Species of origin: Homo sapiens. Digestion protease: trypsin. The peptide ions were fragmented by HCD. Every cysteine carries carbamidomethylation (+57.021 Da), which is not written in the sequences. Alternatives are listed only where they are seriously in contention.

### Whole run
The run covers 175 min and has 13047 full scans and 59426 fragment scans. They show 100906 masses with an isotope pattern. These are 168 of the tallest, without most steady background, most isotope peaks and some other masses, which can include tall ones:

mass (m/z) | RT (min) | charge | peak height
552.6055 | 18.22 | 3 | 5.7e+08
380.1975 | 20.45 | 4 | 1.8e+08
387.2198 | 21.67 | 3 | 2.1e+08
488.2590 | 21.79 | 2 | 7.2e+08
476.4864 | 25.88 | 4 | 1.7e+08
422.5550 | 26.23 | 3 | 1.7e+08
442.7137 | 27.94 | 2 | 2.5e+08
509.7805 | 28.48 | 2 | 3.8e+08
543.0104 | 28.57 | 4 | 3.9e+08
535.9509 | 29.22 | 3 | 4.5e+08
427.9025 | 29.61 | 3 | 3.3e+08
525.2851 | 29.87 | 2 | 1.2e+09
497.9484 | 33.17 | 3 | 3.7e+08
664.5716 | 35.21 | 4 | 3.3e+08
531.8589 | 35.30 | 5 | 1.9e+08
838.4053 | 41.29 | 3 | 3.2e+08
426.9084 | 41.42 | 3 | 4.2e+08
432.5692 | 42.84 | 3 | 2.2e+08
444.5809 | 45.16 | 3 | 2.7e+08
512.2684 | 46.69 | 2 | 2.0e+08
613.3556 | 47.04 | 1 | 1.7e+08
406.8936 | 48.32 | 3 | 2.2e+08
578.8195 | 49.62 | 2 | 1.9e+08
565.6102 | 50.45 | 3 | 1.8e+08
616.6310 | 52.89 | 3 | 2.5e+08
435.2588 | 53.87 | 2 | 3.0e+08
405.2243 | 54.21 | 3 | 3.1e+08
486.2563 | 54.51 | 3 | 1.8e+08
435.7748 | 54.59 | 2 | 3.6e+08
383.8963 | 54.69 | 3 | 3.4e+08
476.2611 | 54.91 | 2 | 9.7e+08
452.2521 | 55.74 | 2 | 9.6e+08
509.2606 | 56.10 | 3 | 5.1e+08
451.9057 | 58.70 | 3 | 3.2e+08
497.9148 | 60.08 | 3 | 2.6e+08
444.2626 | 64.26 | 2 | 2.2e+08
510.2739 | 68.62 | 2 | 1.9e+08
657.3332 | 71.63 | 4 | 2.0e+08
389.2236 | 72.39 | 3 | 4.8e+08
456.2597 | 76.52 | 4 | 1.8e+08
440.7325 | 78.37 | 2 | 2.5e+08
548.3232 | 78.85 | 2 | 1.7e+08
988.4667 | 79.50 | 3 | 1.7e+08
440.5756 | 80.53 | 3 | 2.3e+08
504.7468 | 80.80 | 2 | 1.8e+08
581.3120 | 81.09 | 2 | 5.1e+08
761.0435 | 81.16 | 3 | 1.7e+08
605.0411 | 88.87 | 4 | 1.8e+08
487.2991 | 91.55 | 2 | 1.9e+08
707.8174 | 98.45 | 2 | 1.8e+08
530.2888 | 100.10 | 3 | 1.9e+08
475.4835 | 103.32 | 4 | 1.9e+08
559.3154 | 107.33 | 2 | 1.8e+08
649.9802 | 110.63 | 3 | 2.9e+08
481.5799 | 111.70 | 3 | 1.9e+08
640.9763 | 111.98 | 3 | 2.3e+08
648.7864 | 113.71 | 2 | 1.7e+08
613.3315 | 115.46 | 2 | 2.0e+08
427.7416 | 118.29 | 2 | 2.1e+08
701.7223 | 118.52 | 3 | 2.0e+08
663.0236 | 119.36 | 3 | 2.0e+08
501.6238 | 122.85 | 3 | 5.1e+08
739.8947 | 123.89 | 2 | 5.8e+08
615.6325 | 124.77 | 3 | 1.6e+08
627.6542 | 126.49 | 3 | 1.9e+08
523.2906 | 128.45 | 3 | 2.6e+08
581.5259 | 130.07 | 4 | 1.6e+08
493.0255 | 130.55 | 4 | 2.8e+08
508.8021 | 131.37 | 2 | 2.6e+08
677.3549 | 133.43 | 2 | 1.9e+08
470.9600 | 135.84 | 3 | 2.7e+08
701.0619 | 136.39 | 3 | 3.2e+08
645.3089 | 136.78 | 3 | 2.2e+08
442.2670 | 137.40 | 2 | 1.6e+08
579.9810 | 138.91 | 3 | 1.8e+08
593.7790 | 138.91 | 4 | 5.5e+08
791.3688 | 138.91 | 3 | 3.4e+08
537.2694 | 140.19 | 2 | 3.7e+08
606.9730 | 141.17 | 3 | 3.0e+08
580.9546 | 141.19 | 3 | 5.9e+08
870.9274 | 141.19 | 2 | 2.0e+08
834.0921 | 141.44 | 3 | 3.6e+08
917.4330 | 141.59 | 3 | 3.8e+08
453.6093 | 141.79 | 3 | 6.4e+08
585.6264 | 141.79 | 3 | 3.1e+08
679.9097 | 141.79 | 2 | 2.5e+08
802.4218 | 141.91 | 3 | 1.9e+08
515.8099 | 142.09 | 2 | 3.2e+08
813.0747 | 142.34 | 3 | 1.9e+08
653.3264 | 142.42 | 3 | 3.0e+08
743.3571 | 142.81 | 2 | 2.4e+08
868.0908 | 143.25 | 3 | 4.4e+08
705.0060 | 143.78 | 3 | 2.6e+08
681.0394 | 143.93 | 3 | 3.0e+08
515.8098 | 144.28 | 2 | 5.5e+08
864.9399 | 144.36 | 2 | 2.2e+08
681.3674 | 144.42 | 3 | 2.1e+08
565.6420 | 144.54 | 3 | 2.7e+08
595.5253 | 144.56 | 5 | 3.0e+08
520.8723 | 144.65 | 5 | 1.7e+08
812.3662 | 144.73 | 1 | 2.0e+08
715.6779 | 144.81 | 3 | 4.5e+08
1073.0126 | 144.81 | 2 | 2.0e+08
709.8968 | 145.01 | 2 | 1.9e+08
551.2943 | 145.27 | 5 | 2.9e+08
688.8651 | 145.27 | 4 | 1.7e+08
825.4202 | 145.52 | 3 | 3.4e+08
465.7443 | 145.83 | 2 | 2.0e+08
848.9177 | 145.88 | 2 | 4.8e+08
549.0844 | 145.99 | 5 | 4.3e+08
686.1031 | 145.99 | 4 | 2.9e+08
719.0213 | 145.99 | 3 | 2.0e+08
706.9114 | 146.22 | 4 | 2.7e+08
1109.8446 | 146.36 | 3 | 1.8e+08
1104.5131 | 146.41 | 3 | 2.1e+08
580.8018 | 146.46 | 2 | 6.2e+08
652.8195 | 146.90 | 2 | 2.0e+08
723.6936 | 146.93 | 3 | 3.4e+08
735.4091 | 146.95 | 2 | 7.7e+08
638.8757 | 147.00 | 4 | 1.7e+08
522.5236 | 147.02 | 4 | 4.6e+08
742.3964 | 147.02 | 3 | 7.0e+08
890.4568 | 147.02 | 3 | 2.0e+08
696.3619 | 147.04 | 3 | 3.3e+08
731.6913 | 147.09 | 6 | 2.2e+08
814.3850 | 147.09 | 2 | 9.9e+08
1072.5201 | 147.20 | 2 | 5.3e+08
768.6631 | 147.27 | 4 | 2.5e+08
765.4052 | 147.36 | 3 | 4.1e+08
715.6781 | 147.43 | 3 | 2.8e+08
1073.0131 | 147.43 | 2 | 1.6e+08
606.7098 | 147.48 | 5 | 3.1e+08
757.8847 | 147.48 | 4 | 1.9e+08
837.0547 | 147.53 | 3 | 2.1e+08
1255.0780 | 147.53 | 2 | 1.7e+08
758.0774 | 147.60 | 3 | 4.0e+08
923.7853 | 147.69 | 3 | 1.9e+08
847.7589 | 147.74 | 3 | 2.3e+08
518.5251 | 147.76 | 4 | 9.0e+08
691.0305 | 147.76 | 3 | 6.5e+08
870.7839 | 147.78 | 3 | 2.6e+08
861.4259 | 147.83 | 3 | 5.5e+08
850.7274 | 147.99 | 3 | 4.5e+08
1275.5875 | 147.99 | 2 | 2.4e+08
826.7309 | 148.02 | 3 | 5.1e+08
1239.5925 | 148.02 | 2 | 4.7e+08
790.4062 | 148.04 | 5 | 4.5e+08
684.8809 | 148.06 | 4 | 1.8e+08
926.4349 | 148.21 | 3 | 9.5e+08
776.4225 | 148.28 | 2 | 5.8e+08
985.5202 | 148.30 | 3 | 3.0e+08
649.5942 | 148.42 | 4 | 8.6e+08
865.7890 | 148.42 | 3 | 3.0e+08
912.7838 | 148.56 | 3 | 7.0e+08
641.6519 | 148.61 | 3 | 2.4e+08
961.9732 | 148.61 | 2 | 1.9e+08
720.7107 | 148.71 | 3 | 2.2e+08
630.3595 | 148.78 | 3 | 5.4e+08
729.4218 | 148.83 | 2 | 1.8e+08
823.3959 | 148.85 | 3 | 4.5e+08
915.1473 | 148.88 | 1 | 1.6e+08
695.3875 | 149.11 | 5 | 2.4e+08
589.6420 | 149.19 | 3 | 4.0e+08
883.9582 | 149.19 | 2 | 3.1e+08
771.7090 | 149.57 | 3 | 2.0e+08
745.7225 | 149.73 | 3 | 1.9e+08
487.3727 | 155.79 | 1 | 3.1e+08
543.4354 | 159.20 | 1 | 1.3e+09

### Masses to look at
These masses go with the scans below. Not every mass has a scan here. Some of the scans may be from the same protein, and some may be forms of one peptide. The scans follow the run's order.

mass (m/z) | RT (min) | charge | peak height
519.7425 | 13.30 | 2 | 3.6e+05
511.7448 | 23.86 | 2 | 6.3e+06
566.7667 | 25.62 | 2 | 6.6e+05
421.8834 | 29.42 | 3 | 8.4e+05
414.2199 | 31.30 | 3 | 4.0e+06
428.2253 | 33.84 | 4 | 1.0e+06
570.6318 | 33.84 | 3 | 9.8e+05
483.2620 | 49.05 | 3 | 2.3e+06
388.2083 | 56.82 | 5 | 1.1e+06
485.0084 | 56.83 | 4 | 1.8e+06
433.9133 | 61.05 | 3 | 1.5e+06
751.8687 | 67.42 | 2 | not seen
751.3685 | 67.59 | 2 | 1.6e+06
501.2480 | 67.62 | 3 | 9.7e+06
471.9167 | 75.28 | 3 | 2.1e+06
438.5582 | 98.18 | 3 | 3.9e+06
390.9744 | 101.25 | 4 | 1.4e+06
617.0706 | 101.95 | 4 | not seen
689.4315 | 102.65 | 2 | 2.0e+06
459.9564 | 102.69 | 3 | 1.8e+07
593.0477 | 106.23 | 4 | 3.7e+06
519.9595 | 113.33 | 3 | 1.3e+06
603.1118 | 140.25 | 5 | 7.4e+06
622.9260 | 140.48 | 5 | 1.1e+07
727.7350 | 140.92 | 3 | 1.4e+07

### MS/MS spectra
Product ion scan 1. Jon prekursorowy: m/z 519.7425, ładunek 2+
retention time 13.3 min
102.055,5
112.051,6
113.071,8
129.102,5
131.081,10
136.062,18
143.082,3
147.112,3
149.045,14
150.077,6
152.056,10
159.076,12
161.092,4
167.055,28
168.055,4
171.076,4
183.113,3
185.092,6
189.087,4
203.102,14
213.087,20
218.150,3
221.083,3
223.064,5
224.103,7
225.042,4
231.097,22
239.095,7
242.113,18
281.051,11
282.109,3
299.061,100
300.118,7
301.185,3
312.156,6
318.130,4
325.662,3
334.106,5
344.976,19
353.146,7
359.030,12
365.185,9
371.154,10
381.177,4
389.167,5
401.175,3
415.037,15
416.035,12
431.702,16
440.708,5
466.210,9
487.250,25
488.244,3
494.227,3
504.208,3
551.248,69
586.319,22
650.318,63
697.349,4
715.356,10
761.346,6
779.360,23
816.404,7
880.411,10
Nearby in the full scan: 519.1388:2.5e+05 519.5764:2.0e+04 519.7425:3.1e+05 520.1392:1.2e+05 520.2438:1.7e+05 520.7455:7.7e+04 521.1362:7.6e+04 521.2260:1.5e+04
Peptide candidates:
1. ASTEVGEM(ox)AK	0.99
Fragment matches: y5 = 551.248, y6 = 650.318, y5-CH4SO = 487.250, y7 = 779.360, y6-CH4SO = 586.319, b3-H2O = 242.113, y8-H2O^2 = 431.702, b2 = 159.076, a2 = 131.081, b4-H2O = 371.154, y8 = 880.411, y3 = 365.185, y8-CH4SO = 816.404, int. STE-H2O = 300.118, y7-H2O = 761.346, y8^2 = 440.708, y1-H2O = 129.102, imm E = 102.055, b4 = 389.167, int. GEM(ox) = 334.106, int. STE = 318.130, y7-H2O^2 = 381.177, y4 = 494.227, y2 = 218.150, y1 = 147.112, y6^2 = 325.662, y3-CH4SO = 301.185

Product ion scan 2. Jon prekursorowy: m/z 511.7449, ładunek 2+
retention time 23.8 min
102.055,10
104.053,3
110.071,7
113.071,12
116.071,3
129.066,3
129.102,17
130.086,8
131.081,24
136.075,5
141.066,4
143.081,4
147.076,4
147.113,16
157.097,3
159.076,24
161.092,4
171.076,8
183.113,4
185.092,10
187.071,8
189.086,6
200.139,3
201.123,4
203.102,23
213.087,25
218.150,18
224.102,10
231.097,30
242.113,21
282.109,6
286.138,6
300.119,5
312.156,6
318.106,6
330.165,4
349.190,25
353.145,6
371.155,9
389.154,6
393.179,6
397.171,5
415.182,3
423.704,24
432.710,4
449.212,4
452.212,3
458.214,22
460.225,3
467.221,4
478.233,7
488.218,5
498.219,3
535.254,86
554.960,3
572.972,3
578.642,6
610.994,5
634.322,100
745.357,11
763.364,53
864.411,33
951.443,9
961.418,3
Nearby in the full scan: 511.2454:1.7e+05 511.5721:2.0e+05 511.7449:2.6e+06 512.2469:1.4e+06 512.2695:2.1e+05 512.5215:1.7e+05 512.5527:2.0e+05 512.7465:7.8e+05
Against scan 1, this peptide measures about 16.00 Da lighter. Recurring here: scan 1's b2, y1 and y2. Shifted by that mass: scan 1's y3 to 349.190, y4 to 478.233, y5 to 535.254, y6 to 634.322, y7 to 763.364.
Peptide candidates:
1. ASTEVGEMAK	0.99
Fragment matches: y6 = 634.322, y5 = 535.254, y7 = 763.364, y8 = 864.411, int. TE = 231.097, y3 = 349.190, int. TE-H2O = 213.087, y8-H2O^2 = 423.704, a2 = 131.081, b2 = 159.076, int. TE-CO = 203.102, b3-H2O = 242.113, y2 = 218.150, y1-H2O = 129.102, y1 = 147.113, y7-H2O = 745.357, imm E = 102.055, y9 = 951.443, b4-H2O = 371.155, int. GE = 187.071, int. ST-H2O = 171.076, y1-NH3 = 130.086, y4 = 478.233, int. TEV-H2O = 312.156, int. EVG = 286.138, int. ST = 189.086, int. ST-CO = 161.092, y2-NH3 = 201.123, b2-H2O = 141.066, int. TEV = 330.165, y8^2 = 432.710, y9-H2O^2 = 467.221, int. EVGE = 415.182, y4-H2O = 460.225, imm M = 104.053, int. VG = 157.097, y2-H2O = 200.139

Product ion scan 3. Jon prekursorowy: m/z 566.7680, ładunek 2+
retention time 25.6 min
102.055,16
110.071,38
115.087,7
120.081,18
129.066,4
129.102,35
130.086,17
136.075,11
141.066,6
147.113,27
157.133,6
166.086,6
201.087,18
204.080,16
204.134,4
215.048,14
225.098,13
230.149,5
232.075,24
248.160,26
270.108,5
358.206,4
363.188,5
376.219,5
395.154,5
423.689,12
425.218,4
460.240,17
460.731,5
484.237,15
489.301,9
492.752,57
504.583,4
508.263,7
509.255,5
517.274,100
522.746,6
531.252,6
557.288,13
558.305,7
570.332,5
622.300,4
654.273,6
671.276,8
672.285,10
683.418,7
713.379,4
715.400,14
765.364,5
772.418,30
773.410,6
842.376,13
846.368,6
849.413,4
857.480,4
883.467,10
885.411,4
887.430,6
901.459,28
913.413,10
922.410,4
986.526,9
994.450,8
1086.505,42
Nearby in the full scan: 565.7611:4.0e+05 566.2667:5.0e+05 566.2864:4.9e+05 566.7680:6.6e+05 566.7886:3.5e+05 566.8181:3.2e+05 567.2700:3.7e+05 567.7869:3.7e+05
Peptide candidates:
1. ACEGPELQTK	0.99
Fragment matches: y1-H2O = 129.102, y7 = 772.418, y8 = 901.459, y1 = 147.113, y2 = 248.160, b2 = 232.075, y1-NH3 = 130.086, imm E = 102.055, a2 = 204.080, y6 = 715.400, y4 = 489.301, y9^2 = 531.252, y2-H2O = 230.149, y3 = 376.219, y6^2 = 358.206

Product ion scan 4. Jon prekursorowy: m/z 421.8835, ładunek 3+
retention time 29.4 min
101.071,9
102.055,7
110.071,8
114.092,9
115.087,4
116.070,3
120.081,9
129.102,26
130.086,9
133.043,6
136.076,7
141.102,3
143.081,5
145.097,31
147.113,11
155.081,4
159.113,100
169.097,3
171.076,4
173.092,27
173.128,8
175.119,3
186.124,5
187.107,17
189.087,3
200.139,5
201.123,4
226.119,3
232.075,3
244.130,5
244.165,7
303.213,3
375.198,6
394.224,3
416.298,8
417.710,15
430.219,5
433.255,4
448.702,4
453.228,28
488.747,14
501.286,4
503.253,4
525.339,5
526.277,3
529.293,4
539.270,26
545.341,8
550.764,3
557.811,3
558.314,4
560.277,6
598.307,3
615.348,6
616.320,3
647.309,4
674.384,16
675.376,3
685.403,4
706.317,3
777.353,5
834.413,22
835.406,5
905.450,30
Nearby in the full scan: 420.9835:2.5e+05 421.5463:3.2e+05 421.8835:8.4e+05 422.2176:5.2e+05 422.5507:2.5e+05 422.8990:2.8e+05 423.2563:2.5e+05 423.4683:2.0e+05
Peptide candidates:
1. RWSVSSGGAAER picked at isotope +1	0.90
Fragment matches: imm E = 102.055, y3 = 375.198, y6 = 560.277, b3 = 430.219, y5 = 503.253, y7 = 647.309, y1 = 175.119, b5-H2O = 598.307, b5 = 616.320

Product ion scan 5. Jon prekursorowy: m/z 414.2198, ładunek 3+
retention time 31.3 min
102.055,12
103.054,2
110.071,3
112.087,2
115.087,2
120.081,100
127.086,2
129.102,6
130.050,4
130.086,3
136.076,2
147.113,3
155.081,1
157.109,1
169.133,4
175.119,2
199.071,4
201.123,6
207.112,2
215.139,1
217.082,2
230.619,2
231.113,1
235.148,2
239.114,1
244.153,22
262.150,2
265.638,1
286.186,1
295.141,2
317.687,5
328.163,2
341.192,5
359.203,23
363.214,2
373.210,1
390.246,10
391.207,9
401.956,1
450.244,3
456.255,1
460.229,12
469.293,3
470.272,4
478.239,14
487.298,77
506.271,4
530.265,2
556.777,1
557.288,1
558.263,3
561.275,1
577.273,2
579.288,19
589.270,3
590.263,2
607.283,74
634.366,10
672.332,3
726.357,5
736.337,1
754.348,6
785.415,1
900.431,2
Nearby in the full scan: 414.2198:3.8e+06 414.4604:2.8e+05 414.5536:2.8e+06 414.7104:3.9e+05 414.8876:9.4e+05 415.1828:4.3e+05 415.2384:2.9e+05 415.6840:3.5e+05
Peptide candidates:
1. RSFSEFPSRK	0.99
Fragment matches: imm F = 120.081, y4 = 487.298, b5 = 607.283, y4^2 = 244.153, a5 = 579.288, b4 = 478.239, b4-H2O = 460.229, imm E = 102.055, y5 = 634.366, y3 = 390.246, b3 = 391.207, b6 = 754.348, y1-H2O = 129.102, a6 = 726.357, y5^2 = 317.687, int. PSR = 341.192, y4-NH3 = 470.272, int. SE-H2O = 199.071, y1 = 147.113, y1-NH3 = 130.086, a4 = 450.244, b5-H2O = 589.270, a3 = 363.214, b4-H2O^2 = 230.619, b5-H2O^2 = 295.141, y4-H2O^2 = 235.148, imm R-NH3 = 112.087, int. SE = 217.082, y2-NH3 = 286.186, b6-H2O = 736.337, b4-NH3^2 = 231.113

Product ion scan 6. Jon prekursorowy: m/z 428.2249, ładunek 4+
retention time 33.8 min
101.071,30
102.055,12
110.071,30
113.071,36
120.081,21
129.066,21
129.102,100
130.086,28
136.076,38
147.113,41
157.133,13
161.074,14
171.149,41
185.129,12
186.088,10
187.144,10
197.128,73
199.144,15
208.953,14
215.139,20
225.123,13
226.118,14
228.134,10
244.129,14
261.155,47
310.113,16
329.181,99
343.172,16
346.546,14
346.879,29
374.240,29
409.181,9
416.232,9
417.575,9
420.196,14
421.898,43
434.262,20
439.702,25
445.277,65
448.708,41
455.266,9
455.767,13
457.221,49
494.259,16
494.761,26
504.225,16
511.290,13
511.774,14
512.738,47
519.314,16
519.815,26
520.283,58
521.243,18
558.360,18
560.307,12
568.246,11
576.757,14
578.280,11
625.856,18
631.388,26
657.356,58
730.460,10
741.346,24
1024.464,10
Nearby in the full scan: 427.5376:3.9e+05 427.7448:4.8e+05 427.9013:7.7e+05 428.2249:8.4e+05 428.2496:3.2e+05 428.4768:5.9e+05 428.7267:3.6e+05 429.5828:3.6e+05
Peptide candidates:
1. KELHDSEGQQLALNK	0.99
Fragment matches: y1-H2O = 129.102, y4 = 445.277, y2 = 261.155, b9^2 = 512.738, y1 = 147.113, b8^2 = 448.708, imm Q = 101.071, imm H = 110.071, y3 = 374.240, y1-NH3 = 130.086, b8-H2O^2 = 439.702, y5 = 558.360, b9-NH3^2 = 504.225, y2-NH3 = 244.129, b7^2 = 420.196, imm E = 102.055, b10-NH3^2 = 568.246, b9 = 1024.464

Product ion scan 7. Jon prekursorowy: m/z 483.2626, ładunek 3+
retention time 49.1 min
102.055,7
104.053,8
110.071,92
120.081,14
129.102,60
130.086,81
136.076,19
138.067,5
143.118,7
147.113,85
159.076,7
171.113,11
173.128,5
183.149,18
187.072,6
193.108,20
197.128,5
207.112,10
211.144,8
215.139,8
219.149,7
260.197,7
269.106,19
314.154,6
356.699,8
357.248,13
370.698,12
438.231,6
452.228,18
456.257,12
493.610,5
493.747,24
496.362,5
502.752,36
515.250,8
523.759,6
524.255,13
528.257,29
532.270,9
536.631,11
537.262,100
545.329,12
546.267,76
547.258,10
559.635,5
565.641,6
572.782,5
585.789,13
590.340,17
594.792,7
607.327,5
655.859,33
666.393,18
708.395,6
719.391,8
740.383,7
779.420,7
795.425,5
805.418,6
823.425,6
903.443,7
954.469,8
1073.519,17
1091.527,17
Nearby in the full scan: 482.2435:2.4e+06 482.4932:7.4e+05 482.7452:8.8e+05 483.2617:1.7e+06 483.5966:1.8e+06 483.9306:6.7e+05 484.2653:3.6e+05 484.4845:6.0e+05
Peptide candidates:
1. HMTRTIYTSPIK	0.99
Fragment matches: b9-H2O^2 = 537.262, imm H = 110.071, y1 = 147.113, y1-NH3 = 130.086, b9^2 = 546.267, y1-H2O = 129.102, b8^2 = 502.752, y11^2 = 655.859, b8-H2O^2 = 493.747, b2 = 269.106, imm Y = 136.076, int. PI-CO = 183.149, b7^2 = 452.228, y10^2 = 590.340, b9-H2O = 1073.519, b9 = 1091.527, b10-H2O^2 = 585.789, y3 = 357.248, y5 = 545.329, b6^2 = 370.698, imm M = 104.053, int. PI = 211.144, int. TI = 215.139, b10^2 = 594.792, b6 = 740.383, b7 = 903.443, y2 = 260.197, b5^2 = 314.154, y6 = 708.395, int. TI-H2O = 197.128

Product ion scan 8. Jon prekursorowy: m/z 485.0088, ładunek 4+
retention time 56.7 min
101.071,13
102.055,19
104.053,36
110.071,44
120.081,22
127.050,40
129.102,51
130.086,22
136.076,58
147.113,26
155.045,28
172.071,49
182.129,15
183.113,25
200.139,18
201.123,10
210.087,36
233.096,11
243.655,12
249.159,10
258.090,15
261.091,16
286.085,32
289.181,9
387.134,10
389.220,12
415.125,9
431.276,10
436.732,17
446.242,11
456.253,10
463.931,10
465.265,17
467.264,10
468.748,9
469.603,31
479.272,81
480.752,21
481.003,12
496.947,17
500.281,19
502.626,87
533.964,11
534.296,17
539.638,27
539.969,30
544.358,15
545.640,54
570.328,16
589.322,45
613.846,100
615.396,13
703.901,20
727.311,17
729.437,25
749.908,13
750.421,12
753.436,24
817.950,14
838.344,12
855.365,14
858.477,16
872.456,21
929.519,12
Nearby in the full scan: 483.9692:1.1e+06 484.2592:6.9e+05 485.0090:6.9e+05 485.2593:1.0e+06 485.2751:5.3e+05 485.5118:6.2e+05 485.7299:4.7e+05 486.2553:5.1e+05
Peptide candidates:
1. GNMEVARIHAENAIRQK	0.99
Fragment matches: y13^3 = 502.626, y14^3 = 545.640, y1-H2O = 129.102, b2 = 172.071, y15^3 = 589.322, imm H = 110.071, imm M = 104.053, b3-NH3 = 286.085, y12^3 = 469.603, b2-NH3 = 155.045, y1 = 147.113, y6 = 729.437, y13^2 = 753.436, y1-NH3 = 130.086, precursor-NH3^4 = 480.752, y12^2 = 703.901, imm E = 102.055, y8^2 = 465.265, y7 = 858.477, int. ME = 261.091, y4 = 544.358, y14^2 = 817.950, y5 = 615.396, imm Q = 101.071, precursor-NH3^4 isotope = 481.003, y8 = 929.519, int. ME-CO = 233.096, y3 = 431.276, y8-H2O^2 = 456.253, b4-NH3 = 415.125

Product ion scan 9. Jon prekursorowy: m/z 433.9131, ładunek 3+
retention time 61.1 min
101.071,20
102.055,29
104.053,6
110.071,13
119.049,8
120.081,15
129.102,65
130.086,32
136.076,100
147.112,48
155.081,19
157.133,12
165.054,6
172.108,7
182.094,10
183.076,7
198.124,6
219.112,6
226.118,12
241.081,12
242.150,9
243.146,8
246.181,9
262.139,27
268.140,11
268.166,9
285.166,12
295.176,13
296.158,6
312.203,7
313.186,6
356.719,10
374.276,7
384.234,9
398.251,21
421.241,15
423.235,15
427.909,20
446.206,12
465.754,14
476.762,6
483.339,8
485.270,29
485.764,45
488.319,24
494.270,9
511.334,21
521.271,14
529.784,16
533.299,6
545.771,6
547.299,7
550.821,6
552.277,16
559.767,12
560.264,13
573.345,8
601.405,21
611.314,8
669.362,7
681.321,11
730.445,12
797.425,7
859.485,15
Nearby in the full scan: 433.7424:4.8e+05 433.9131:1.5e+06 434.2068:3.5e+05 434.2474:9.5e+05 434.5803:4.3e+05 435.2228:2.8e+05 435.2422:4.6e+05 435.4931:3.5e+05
Peptide candidates:
1. QAIQEELNKVK	0.99
Fragment matches: y1-H2O = 129.102, y1 = 147.112, y8-NH3^2 = 485.764, y1-NH3 = 130.086, imm E = 102.055, y8-H2O^2 = 485.270, y4 = 488.319, y5 = 601.405, precursor-H2O^3 = 427.909, a1 = 101.071, b5-H2O = 552.277, y7-H2O^2 = 421.241, b4-H2O = 423.235, y7 = 859.485, b3-H2O = 295.176, y6 = 730.445, b6-H2O = 681.321, y6-H2O^2 = 356.719, b2-H2O = 182.094, int. IQ = 242.150, y2 = 246.181, int. NK = 243.146, y3 = 374.276, b2-NH3 = 183.076, a2 = 172.108, b3 = 313.186, y9^2 = 550.821, b3-NH3 = 296.158

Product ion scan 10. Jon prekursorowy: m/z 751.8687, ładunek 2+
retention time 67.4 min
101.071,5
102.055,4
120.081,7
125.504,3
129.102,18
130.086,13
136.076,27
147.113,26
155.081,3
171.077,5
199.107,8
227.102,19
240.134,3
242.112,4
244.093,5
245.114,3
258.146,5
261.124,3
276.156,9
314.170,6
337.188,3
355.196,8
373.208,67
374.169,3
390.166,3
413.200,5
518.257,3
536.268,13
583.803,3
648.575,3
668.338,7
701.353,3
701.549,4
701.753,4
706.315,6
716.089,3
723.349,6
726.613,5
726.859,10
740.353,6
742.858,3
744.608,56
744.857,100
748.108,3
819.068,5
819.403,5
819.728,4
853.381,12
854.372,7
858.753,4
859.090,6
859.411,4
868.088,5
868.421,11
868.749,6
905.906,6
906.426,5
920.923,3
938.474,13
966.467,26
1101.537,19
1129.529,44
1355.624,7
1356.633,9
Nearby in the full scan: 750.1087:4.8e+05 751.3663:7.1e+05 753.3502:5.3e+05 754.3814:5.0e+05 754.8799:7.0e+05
Peptide candidates:
1. YERQEFIYPEK picked at isotope +1	0.99
Fragment matches: y3 = 373.208, b8 = 1129.529, imm Y = 136.076, y1 = 147.113, b7 = 966.467, a8 = 1101.537, y1-H2O = 129.102, a7 = 938.474, y4 = 536.268, y1-NH3 = 130.086, b6 = 853.381, y2 = 276.156, b10 isotope = 1356.633, y3-H2O = 355.196, imm F = 120.081, b10 = 1355.624, b5 = 706.315, y2-H2O = 258.146, imm Q = 101.071, imm E = 102.055, y4-H2O = 518.257, precursor-NH3^2 = 742.858, int. YPE = 390.166

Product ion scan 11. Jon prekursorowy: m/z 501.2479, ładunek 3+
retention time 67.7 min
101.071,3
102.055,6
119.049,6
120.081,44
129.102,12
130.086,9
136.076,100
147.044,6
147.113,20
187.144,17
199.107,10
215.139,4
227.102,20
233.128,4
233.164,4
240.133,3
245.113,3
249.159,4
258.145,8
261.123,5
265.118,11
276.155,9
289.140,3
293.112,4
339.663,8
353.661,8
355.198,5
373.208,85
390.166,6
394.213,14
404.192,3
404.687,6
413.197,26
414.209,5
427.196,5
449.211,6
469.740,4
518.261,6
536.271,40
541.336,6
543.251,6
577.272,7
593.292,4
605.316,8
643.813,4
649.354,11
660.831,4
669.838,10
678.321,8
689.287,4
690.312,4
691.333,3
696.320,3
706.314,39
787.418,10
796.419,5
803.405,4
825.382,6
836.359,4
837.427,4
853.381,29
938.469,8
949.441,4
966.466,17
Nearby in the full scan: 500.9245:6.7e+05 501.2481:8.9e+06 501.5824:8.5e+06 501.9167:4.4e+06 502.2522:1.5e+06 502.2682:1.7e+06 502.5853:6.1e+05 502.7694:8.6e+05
Peptide candidates:
1. YERQEFIYPEK	0.99
Fragment matches: imm Y = 136.076, y3 = 373.208, imm F = 120.081, y4 = 536.271, b5 = 706.314, b6 = 853.381, int. PE = 227.102, y1 = 147.113, b7 = 966.466, y1-H2O = 129.102, y5 = 649.354, a2 = 265.118, y10^2 = 669.838, int. PE-CO = 199.107, y1-NH3 = 130.086, y2 = 276.155, b5^2 = 353.661, y9^2 = 605.316, a7 = 938.469, b10^2 = 678.321, y2-H2O = 258.145, b4 = 577.272, imm E = 102.055, int. YPE = 390.166, y4-H2O = 518.261, b3 = 449.211, int. ERQE = 543.251, a6 = 825.382, int. YP = 261.123, y6 = 796.419, int. ERQ = 414.209, y3-H2O = 355.198, b6^2 = 427.196, int. YP-CO = 233.128, b6-NH3 = 836.359, y10-H2O^2 = 660.831, b5-NH3 = 689.287, b7-NH3 = 949.441, b2 = 293.112, b4^2 = 289.140, imm Q = 101.071

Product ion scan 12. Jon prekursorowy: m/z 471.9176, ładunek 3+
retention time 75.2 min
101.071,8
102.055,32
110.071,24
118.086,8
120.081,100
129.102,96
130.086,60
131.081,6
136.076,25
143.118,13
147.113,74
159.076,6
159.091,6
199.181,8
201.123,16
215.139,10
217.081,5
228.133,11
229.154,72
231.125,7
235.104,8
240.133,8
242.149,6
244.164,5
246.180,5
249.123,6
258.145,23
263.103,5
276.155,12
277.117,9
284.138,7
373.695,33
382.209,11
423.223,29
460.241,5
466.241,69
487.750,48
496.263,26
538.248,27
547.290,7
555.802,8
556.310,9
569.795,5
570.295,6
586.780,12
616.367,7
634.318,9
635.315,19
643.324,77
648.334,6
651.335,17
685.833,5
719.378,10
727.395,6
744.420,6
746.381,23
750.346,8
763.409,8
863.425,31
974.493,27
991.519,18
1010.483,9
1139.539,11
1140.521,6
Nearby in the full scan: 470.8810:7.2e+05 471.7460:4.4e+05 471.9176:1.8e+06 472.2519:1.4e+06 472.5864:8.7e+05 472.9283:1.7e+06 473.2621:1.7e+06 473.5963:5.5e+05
Peptide candidates:
1. KLRYSDLDFEK	0.99
Fragment matches: imm F = 120.081, y1-H2O = 129.102, y10^2 = 643.324, y1 = 147.113, precursor-NH3^3 = 466.241, y1-NH3 = 130.086, b8-NH3^2 = 487.750, b6-NH3^2 = 373.695, imm E = 102.055, y3 = 423.223, b8-NH3 = 974.493, y4 = 538.248, b8^2 = 496.263, imm Y = 136.076, b6-NH3 = 746.381, y2-H2O = 258.145, b8 = 991.519, y5 = 651.335, y2 = 276.155, y9^2 = 586.780, b6^2 = 382.209, b10^2 = 634.318, int. FE = 277.117, b6 = 763.409, int. FE-CO = 249.123, b9^2 isotope = 570.295, b9^2 = 569.795, int. DF = 263.103

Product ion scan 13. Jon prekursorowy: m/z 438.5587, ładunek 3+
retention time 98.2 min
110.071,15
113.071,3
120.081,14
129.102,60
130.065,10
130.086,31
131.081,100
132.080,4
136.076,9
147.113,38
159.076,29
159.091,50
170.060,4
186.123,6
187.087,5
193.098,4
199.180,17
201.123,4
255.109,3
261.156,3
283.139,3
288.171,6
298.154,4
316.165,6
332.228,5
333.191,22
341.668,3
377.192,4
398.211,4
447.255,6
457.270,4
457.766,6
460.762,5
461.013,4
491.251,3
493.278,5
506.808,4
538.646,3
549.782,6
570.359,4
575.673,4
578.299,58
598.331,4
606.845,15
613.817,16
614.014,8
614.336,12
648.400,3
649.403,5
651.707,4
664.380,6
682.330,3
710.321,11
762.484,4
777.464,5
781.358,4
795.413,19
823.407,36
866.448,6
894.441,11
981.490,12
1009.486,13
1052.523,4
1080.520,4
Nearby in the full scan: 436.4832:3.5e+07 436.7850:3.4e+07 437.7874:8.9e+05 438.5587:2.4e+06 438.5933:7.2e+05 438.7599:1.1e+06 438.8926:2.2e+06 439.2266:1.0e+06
Peptide candidates:
1. SAGYREGFLWK	0.99
Fragment matches: a2 = 131.081, y1-H2O = 129.102, y9^2 = 578.299, imm W = 159.091, y1 = 147.113, y1-NH3 = 130.086, b2 = 159.076, y2 = 333.191, y10^2 = 613.817, imm F = 120.081, imm Y = 136.076, y2-NH3 = 316.165, int. GYR = 377.192

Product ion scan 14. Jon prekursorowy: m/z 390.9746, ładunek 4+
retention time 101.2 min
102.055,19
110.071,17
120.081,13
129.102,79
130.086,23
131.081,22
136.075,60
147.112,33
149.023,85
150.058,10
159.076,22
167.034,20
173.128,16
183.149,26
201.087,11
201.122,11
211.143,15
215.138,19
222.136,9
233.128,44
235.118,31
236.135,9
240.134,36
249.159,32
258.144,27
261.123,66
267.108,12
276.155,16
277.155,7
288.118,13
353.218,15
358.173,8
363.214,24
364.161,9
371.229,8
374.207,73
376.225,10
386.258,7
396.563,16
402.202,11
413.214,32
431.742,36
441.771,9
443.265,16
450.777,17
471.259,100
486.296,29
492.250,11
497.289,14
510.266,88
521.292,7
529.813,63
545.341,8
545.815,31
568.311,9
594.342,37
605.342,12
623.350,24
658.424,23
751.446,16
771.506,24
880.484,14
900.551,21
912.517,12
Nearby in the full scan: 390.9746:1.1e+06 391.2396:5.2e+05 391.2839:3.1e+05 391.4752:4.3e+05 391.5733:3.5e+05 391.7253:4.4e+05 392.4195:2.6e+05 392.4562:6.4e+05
Peptide candidates:
1. PYLPPLEKLPHEK	0.99
Fragment matches: b4 = 471.259, y4 = 510.266, y1-H2O = 129.102, b3 = 374.207, b2 = 261.123, imm Y = 136.075, a2 = 233.128, y10^2 = 594.342, y7-H2O^2 = 431.742, y1 = 147.112, int. YL-CO = 249.159, y3 = 413.214, int. PH = 235.118, y9^2 = 545.815, y2-H2O = 258.144, int. LP-CO = 183.149, y5 = 623.350, y1-NH3 = 130.086, imm E = 102.055, imm H = 110.071, y10^3 = 396.563, y6 = 751.446, a4 = 443.265, y2 = 276.155, int. LEK-H2O = 353.218, int. LP = 211.143, y7 = 880.484, y8^2 = 497.289, y5-H2O = 605.342, int. HE = 267.108, y6^2 = 376.225, int. PHE = 364.161, b5 = 568.311, int. LEK = 371.229, int. YL = 277.155

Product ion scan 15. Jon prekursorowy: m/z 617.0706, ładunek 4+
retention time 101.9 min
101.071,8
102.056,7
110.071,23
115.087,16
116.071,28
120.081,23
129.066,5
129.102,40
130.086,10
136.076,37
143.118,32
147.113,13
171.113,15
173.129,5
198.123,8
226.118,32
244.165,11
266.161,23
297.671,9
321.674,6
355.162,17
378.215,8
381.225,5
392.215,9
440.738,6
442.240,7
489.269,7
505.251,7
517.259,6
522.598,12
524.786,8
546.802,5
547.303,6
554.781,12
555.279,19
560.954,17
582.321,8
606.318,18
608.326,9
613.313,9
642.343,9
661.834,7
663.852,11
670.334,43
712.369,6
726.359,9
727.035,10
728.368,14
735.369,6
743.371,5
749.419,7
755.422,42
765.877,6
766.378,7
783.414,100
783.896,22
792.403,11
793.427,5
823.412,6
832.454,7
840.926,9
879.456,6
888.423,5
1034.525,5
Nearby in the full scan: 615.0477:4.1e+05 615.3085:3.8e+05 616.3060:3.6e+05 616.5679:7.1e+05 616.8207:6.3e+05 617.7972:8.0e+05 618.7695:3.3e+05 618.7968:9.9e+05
Peptide candidates:
1. AVDRPMLPQEYAVEAHFKHKP picked at isotope +2	0.99
Fragment matches: b7 = 783.414, b6 = 670.334, a7 = 755.422, imm Y = 136.076, a2 = 143.118, int. PQ = 226.118, y1 = 116.071, imm F = 120.081, int. KH = 266.161, imm H = 110.071, y13-NH3^2 = 783.896, int. PQE = 355.162, y14^3 = 560.954, b2 = 171.113, y12^2 = 728.368, y13^2 = 792.403, y2 = 244.165, y11^2 = 663.852, b7^2 = 392.215, a6 = 642.343, y14^2 = 840.926, int. PQ-CO = 198.123, imm Q = 101.071, y10^2 = 582.321, b4 = 442.240, imm E = 102.056, y9^2 isotope = 547.303, b8^2 = 440.738, y9^2 = 546.802, y3 = 381.225

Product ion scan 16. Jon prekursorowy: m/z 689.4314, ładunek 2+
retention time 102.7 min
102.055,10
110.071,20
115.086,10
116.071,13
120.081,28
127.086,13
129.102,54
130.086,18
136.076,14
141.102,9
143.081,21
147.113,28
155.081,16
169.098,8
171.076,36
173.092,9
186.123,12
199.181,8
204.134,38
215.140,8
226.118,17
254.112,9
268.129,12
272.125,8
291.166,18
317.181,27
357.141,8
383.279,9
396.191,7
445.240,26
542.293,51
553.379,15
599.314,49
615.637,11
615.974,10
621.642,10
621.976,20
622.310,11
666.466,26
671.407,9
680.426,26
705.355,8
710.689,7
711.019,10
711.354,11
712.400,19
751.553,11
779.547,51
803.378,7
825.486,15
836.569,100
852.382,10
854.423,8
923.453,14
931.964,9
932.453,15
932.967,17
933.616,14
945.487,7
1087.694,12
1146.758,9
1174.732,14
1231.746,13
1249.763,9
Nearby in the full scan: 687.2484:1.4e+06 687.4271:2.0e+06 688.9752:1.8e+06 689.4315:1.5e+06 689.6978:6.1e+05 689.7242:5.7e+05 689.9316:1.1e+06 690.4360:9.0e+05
Peptide candidates:
1. LLRAVILGPPGSGK	0.99
Fragment matches: b8 = 836.569, y1-H2O = 129.102, y6 = 542.293, b7 = 779.547, y7 = 599.314, y2 = 204.134, y1 = 147.113, b6 = 666.466, y5 = 445.240, precursor-H2O^2 = 680.426, y8 = 712.400, y1-NH3 = 130.086, y3 = 291.166, int. GP = 155.081, b5 = 553.379, y9 = 825.486, b9 = 933.616, b12 = 1174.732, int. GP-CO = 127.086, b13 = 1231.746, y2-H2O = 186.123, b11 = 1087.694, a7 = 751.553, b3 = 383.279, a2 = 199.181

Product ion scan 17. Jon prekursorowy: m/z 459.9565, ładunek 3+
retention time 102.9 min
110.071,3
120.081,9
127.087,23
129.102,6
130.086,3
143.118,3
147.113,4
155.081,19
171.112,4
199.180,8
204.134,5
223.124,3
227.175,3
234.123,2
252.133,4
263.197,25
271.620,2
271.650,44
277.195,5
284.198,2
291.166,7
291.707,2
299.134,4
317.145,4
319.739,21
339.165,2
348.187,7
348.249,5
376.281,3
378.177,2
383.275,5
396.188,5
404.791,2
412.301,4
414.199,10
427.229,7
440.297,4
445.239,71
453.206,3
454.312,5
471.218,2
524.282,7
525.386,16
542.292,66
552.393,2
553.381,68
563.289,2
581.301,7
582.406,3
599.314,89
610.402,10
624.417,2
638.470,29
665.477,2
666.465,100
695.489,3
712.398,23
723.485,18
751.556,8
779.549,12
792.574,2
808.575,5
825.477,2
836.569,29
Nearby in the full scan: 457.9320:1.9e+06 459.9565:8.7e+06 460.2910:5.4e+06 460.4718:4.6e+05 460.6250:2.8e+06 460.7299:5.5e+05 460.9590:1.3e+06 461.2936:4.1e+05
Same neutral mass as scan 16, in a different charge state and at about the same time. Recurring here: scan 16's y1, y2, y3, y5, y6, y7, y8 and y9.
Peptide candidates:
1. LLRAVILGPPGSGK	0.99
Fragment matches: b6 = 666.465, y7 = 599.314, y5 = 445.239, b5 = 553.381, y6 = 542.292, y6^2 = 271.650, a6 = 638.470, b8 = 836.569, y8 = 712.398, int. GP-CO = 127.087, int. GP = 155.081, a5 = 525.386, b7 = 779.549, a7 = 751.556, a2 = 199.180, y4 = 348.187, y7-H2O = 581.301, y6-H2O = 524.282, y5-H2O = 427.229, y3 = 291.166, y1-H2O = 129.102, b3 = 383.275, b4 = 454.312, a8 = 808.575, int. PPGSG = 396.188, y2 = 204.134, b5^2 = 277.195, int. AV = 171.112, int. GPP = 252.133, y1 = 147.113, int. LRAV = 440.297, int. PGSG = 299.134, b2 = 227.175, int. AV-CO = 143.118, y1-NH3 = 130.086, y5^2 = 223.124, y9 = 825.477, int. AVI = 284.198, int. PPGS = 339.165

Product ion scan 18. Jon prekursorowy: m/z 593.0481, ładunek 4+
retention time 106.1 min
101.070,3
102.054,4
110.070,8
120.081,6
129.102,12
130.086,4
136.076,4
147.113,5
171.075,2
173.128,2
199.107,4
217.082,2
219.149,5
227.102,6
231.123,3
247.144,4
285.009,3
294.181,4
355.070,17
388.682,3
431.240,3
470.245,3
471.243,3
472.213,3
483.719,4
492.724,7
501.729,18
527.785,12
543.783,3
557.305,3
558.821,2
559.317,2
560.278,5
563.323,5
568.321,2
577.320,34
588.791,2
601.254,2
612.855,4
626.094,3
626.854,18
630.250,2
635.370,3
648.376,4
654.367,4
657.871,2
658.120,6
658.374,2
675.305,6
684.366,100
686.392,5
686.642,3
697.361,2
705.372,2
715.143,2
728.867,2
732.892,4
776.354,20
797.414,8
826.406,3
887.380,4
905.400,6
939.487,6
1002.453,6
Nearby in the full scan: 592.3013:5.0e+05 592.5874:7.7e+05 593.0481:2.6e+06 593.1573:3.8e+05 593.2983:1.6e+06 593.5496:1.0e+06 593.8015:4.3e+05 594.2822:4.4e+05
Peptide candidates:
1. AREDEARLLVVDPETDEHFK	0.99
Fragment matches: b12^2 = 684.366, b10^2 = 577.320, y6 = 776.354, b11^2 = 626.854, y8^2 = 501.729, y1-H2O = 129.102, b9^2 = 527.785, imm H = 110.070, b14^2 = 797.414, y8-H2O^2 = 492.724, imm F = 120.081, y5 = 675.305, y8 = 1002.453, int. PE = 227.102, y7 = 905.400, y1 = 147.113, y4 = 560.278, int. PE-CO = 199.107, y2 = 294.181, imm E = 102.054, b13^2 = 732.892, y1-NH3 = 130.086, y7-H2O = 887.380, y3 = 431.240, b4 = 472.213, y6^2 = 388.682, b8^2 = 471.243, b5 = 601.254, precursor-NH3^4 = 588.791, int. TD = 217.082

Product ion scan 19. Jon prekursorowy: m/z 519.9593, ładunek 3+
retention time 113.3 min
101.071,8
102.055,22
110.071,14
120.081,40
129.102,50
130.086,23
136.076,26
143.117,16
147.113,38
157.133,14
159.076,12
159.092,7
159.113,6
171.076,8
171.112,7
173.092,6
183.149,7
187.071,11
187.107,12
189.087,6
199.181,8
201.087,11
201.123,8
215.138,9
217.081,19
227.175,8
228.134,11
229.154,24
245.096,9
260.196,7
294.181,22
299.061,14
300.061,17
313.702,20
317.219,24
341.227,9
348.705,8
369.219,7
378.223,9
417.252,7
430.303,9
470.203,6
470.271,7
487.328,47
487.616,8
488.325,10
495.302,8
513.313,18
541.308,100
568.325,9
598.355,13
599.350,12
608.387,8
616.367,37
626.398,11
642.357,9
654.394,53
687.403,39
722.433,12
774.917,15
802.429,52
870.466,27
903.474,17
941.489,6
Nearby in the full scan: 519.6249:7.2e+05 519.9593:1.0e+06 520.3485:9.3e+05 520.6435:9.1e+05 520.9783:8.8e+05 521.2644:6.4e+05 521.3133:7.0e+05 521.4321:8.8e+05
Peptide candidates:
1. LELQSALDAEIRAK picked at isotope +1	0.70
Fragment matches: y7 = 802.429, y1-H2O = 129.102, y4 = 487.328, y6 = 687.403, y1 = 147.113, y5 = 616.367, b8 = 870.466, y1-NH3 = 130.086, imm E = 102.055, y5-H2O = 598.355, y5-NH3 = 599.350, a2 = 215.138, b6 = 642.357, int. IRA = 341.227, y2-NH3 = 201.123, imm Q = 101.071, int. AEIR = 470.271, b9 = 941.489

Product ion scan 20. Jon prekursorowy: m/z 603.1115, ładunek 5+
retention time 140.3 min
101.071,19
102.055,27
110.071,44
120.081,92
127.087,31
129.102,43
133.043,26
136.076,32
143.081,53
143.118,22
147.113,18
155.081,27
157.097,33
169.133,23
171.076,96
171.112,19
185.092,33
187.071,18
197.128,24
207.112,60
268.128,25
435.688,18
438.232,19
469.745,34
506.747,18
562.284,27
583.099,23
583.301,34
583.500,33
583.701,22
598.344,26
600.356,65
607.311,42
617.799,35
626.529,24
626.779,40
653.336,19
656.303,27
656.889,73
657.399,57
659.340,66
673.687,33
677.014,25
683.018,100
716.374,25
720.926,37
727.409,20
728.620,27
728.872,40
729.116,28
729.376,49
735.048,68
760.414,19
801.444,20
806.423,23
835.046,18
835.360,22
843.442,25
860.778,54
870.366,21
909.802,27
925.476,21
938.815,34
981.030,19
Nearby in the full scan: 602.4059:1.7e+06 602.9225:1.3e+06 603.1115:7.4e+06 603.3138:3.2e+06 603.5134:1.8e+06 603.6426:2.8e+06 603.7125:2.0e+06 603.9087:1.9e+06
Peptide candidates:
1. VPSFYYRPTPSDCQLLREQWIRAK picked at isotope +1	0.90
Fragment matches: imm F = 120.081, y9^2 = 600.356, y20^3 = 860.778, y1-H2O = 129.102, y11^2 = 720.926, y22^3 = 938.815, y23^5 isotope = 583.301, y23^5 2nd isotope = 583.500, imm Y = 136.076, imm E = 102.055, y21^3 = 909.802, imm C(cam) = 133.043, b2 = 197.128, a2 = 169.133, y23^5 = 583.099, y19^3 = 806.423, y23^5 3rd isotope = 583.701, imm Q = 101.071, y1 = 147.113

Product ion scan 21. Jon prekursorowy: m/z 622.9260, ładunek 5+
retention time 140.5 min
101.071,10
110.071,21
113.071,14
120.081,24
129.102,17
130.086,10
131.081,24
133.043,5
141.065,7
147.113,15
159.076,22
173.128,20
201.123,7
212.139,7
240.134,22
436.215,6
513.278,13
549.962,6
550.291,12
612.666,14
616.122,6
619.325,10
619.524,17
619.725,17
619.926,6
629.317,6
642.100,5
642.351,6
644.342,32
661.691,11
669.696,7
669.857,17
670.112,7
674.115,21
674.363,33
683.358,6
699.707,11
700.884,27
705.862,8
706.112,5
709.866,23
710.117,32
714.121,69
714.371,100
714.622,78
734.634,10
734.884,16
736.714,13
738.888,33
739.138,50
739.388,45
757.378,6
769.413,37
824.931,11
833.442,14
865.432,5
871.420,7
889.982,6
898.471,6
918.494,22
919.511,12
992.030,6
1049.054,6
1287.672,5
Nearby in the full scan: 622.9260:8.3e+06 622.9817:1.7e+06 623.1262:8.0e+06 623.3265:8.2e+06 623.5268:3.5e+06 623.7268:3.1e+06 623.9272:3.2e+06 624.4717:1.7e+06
Peptide candidates:
1. GTVCQRIAQNFGLQHLSSGHFLRENIK	0.90
Fragment matches: y13^2 = 769.413, y11^2 = 644.342, y12^2 = 700.884, a2 = 131.081, imm F = 120.081, y16^2 = 918.494, b2 = 159.076, b3-H2O = 240.134, imm H = 110.071, int. TV-CO = 173.128, y1-H2O = 129.102, precursor-NH3^5 = 619.524, precursor-NH3^5 isotope = 619.725, y1 = 147.113, y14^2 = 833.442, y16^3 = 612.666, y13^3 = 513.278, y14-NH3^2 = 824.931, y17^3 = 661.691, y18^3 = 699.707, y1-NH3 = 130.086, imm Q = 101.071, precursor-H2O^5 = 619.325, int. TV = 201.123, b2-H2O = 141.065, y5-NH3 = 642.351, y17^2 = 992.030, y18^2 = 1049.054, y15^2 = 889.982, precursor-NH3^5 2nd isotope = 619.926, y11 = 1287.672, imm C(cam) = 133.043

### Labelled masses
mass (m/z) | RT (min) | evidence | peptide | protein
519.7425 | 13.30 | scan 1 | ASTEVGEM(ox)AK | AK4
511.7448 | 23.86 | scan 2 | ASTEVGEMAK | AK4
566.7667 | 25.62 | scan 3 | ACEGPELQTK | ADGRB2
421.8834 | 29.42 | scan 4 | RWSVSSGGAAER picked at isotope +1 | ADGRB2
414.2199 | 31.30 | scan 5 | RSFSEFPSRK | SKIC2
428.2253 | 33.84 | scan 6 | KELHDSEGQQLALNK | CDC42BPA
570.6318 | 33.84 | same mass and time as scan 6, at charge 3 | KELHDSEGQQLALNK | CDC42BPA
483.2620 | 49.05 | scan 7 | HMTRTIYTSPIK | SKIC2
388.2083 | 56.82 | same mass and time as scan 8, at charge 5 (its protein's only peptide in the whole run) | GNMEVARIHAENAIRQK | CHMP1B (rests on one peptide)
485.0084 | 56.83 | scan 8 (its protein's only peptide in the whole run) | GNMEVARIHAENAIRQK | CHMP1B (rests on one peptide)
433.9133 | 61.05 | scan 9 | QAIQEELNKVK | CDC42BPA
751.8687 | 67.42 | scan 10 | YERQEFIYPEK picked at isotope +1 | ADAP1
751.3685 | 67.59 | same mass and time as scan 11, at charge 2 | YERQEFIYPEK | ADAP1
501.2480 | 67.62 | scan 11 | YERQEFIYPEK | ADAP1
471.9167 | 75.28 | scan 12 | KLRYSDLDFEK | ADGRB2
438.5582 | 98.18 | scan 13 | SAGYREGFLWK | ADAP1
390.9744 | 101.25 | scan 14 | PYLPPLEKLPHEK | SNRNP70
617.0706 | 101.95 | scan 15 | AVDRPMLPQEYAVEAHFKHKP picked at isotope +2 | ADAP1
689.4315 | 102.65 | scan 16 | LLRAVILGPPGSGK | AK4
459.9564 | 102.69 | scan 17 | LLRAVILGPPGSGK | AK4
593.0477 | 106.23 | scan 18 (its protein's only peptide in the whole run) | AREDEARLLVVDPETDEHFK | NHERF2 (rests on one peptide)
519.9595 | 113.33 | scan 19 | LELQSALDAEIRAK picked at isotope +1 (uncertain) | CDC42BPA, if the peptide is right
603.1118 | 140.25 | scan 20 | VPSFYYRPTPSDCQLLREQWIRAK picked at isotope +1 | ADAP1
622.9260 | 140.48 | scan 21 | GTVCQRIAQNFGLQHLSSGHFLRENIK | AK4
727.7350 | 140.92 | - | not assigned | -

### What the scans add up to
- Scans 1, 2, 16, 17 and 21: 3 peptides of Adenylate kinase 4, mitochondrial (AK4, P27144). These scans cover residues 5-55 of its 223 residues.
- Scans 3, 4 and 12: 3 peptides of Adhesion G protein-coupled receptor B2 (ADGRB2, O60241). These scans cover residues 400-409, 1463-1473 and 1509-1520 of its 1585 residues.
- Scans 5 and 7: 2 peptides of Superkiller complex protein 2 (SKIC2, Q15477). These scans cover residues 352-363 and 768-777 of its 1246 residues.
- Scans 6 and 9: 2 peptides of Serine/threonine-protein kinase MRCK alpha (CDC42BPA, Q5VT25). These scans cover residues 720-734 and 894-904 of its 1732 residues. Scan 19 may belong here too.
- Scans 10, 11, 13, 15 and 20: 4 peptides of Arf-GAP with dual PH domain-containing protein 1 (ADAP1, O75689). These scans cover residues 89-123, 128-138 and 354-374 of its 374 residues.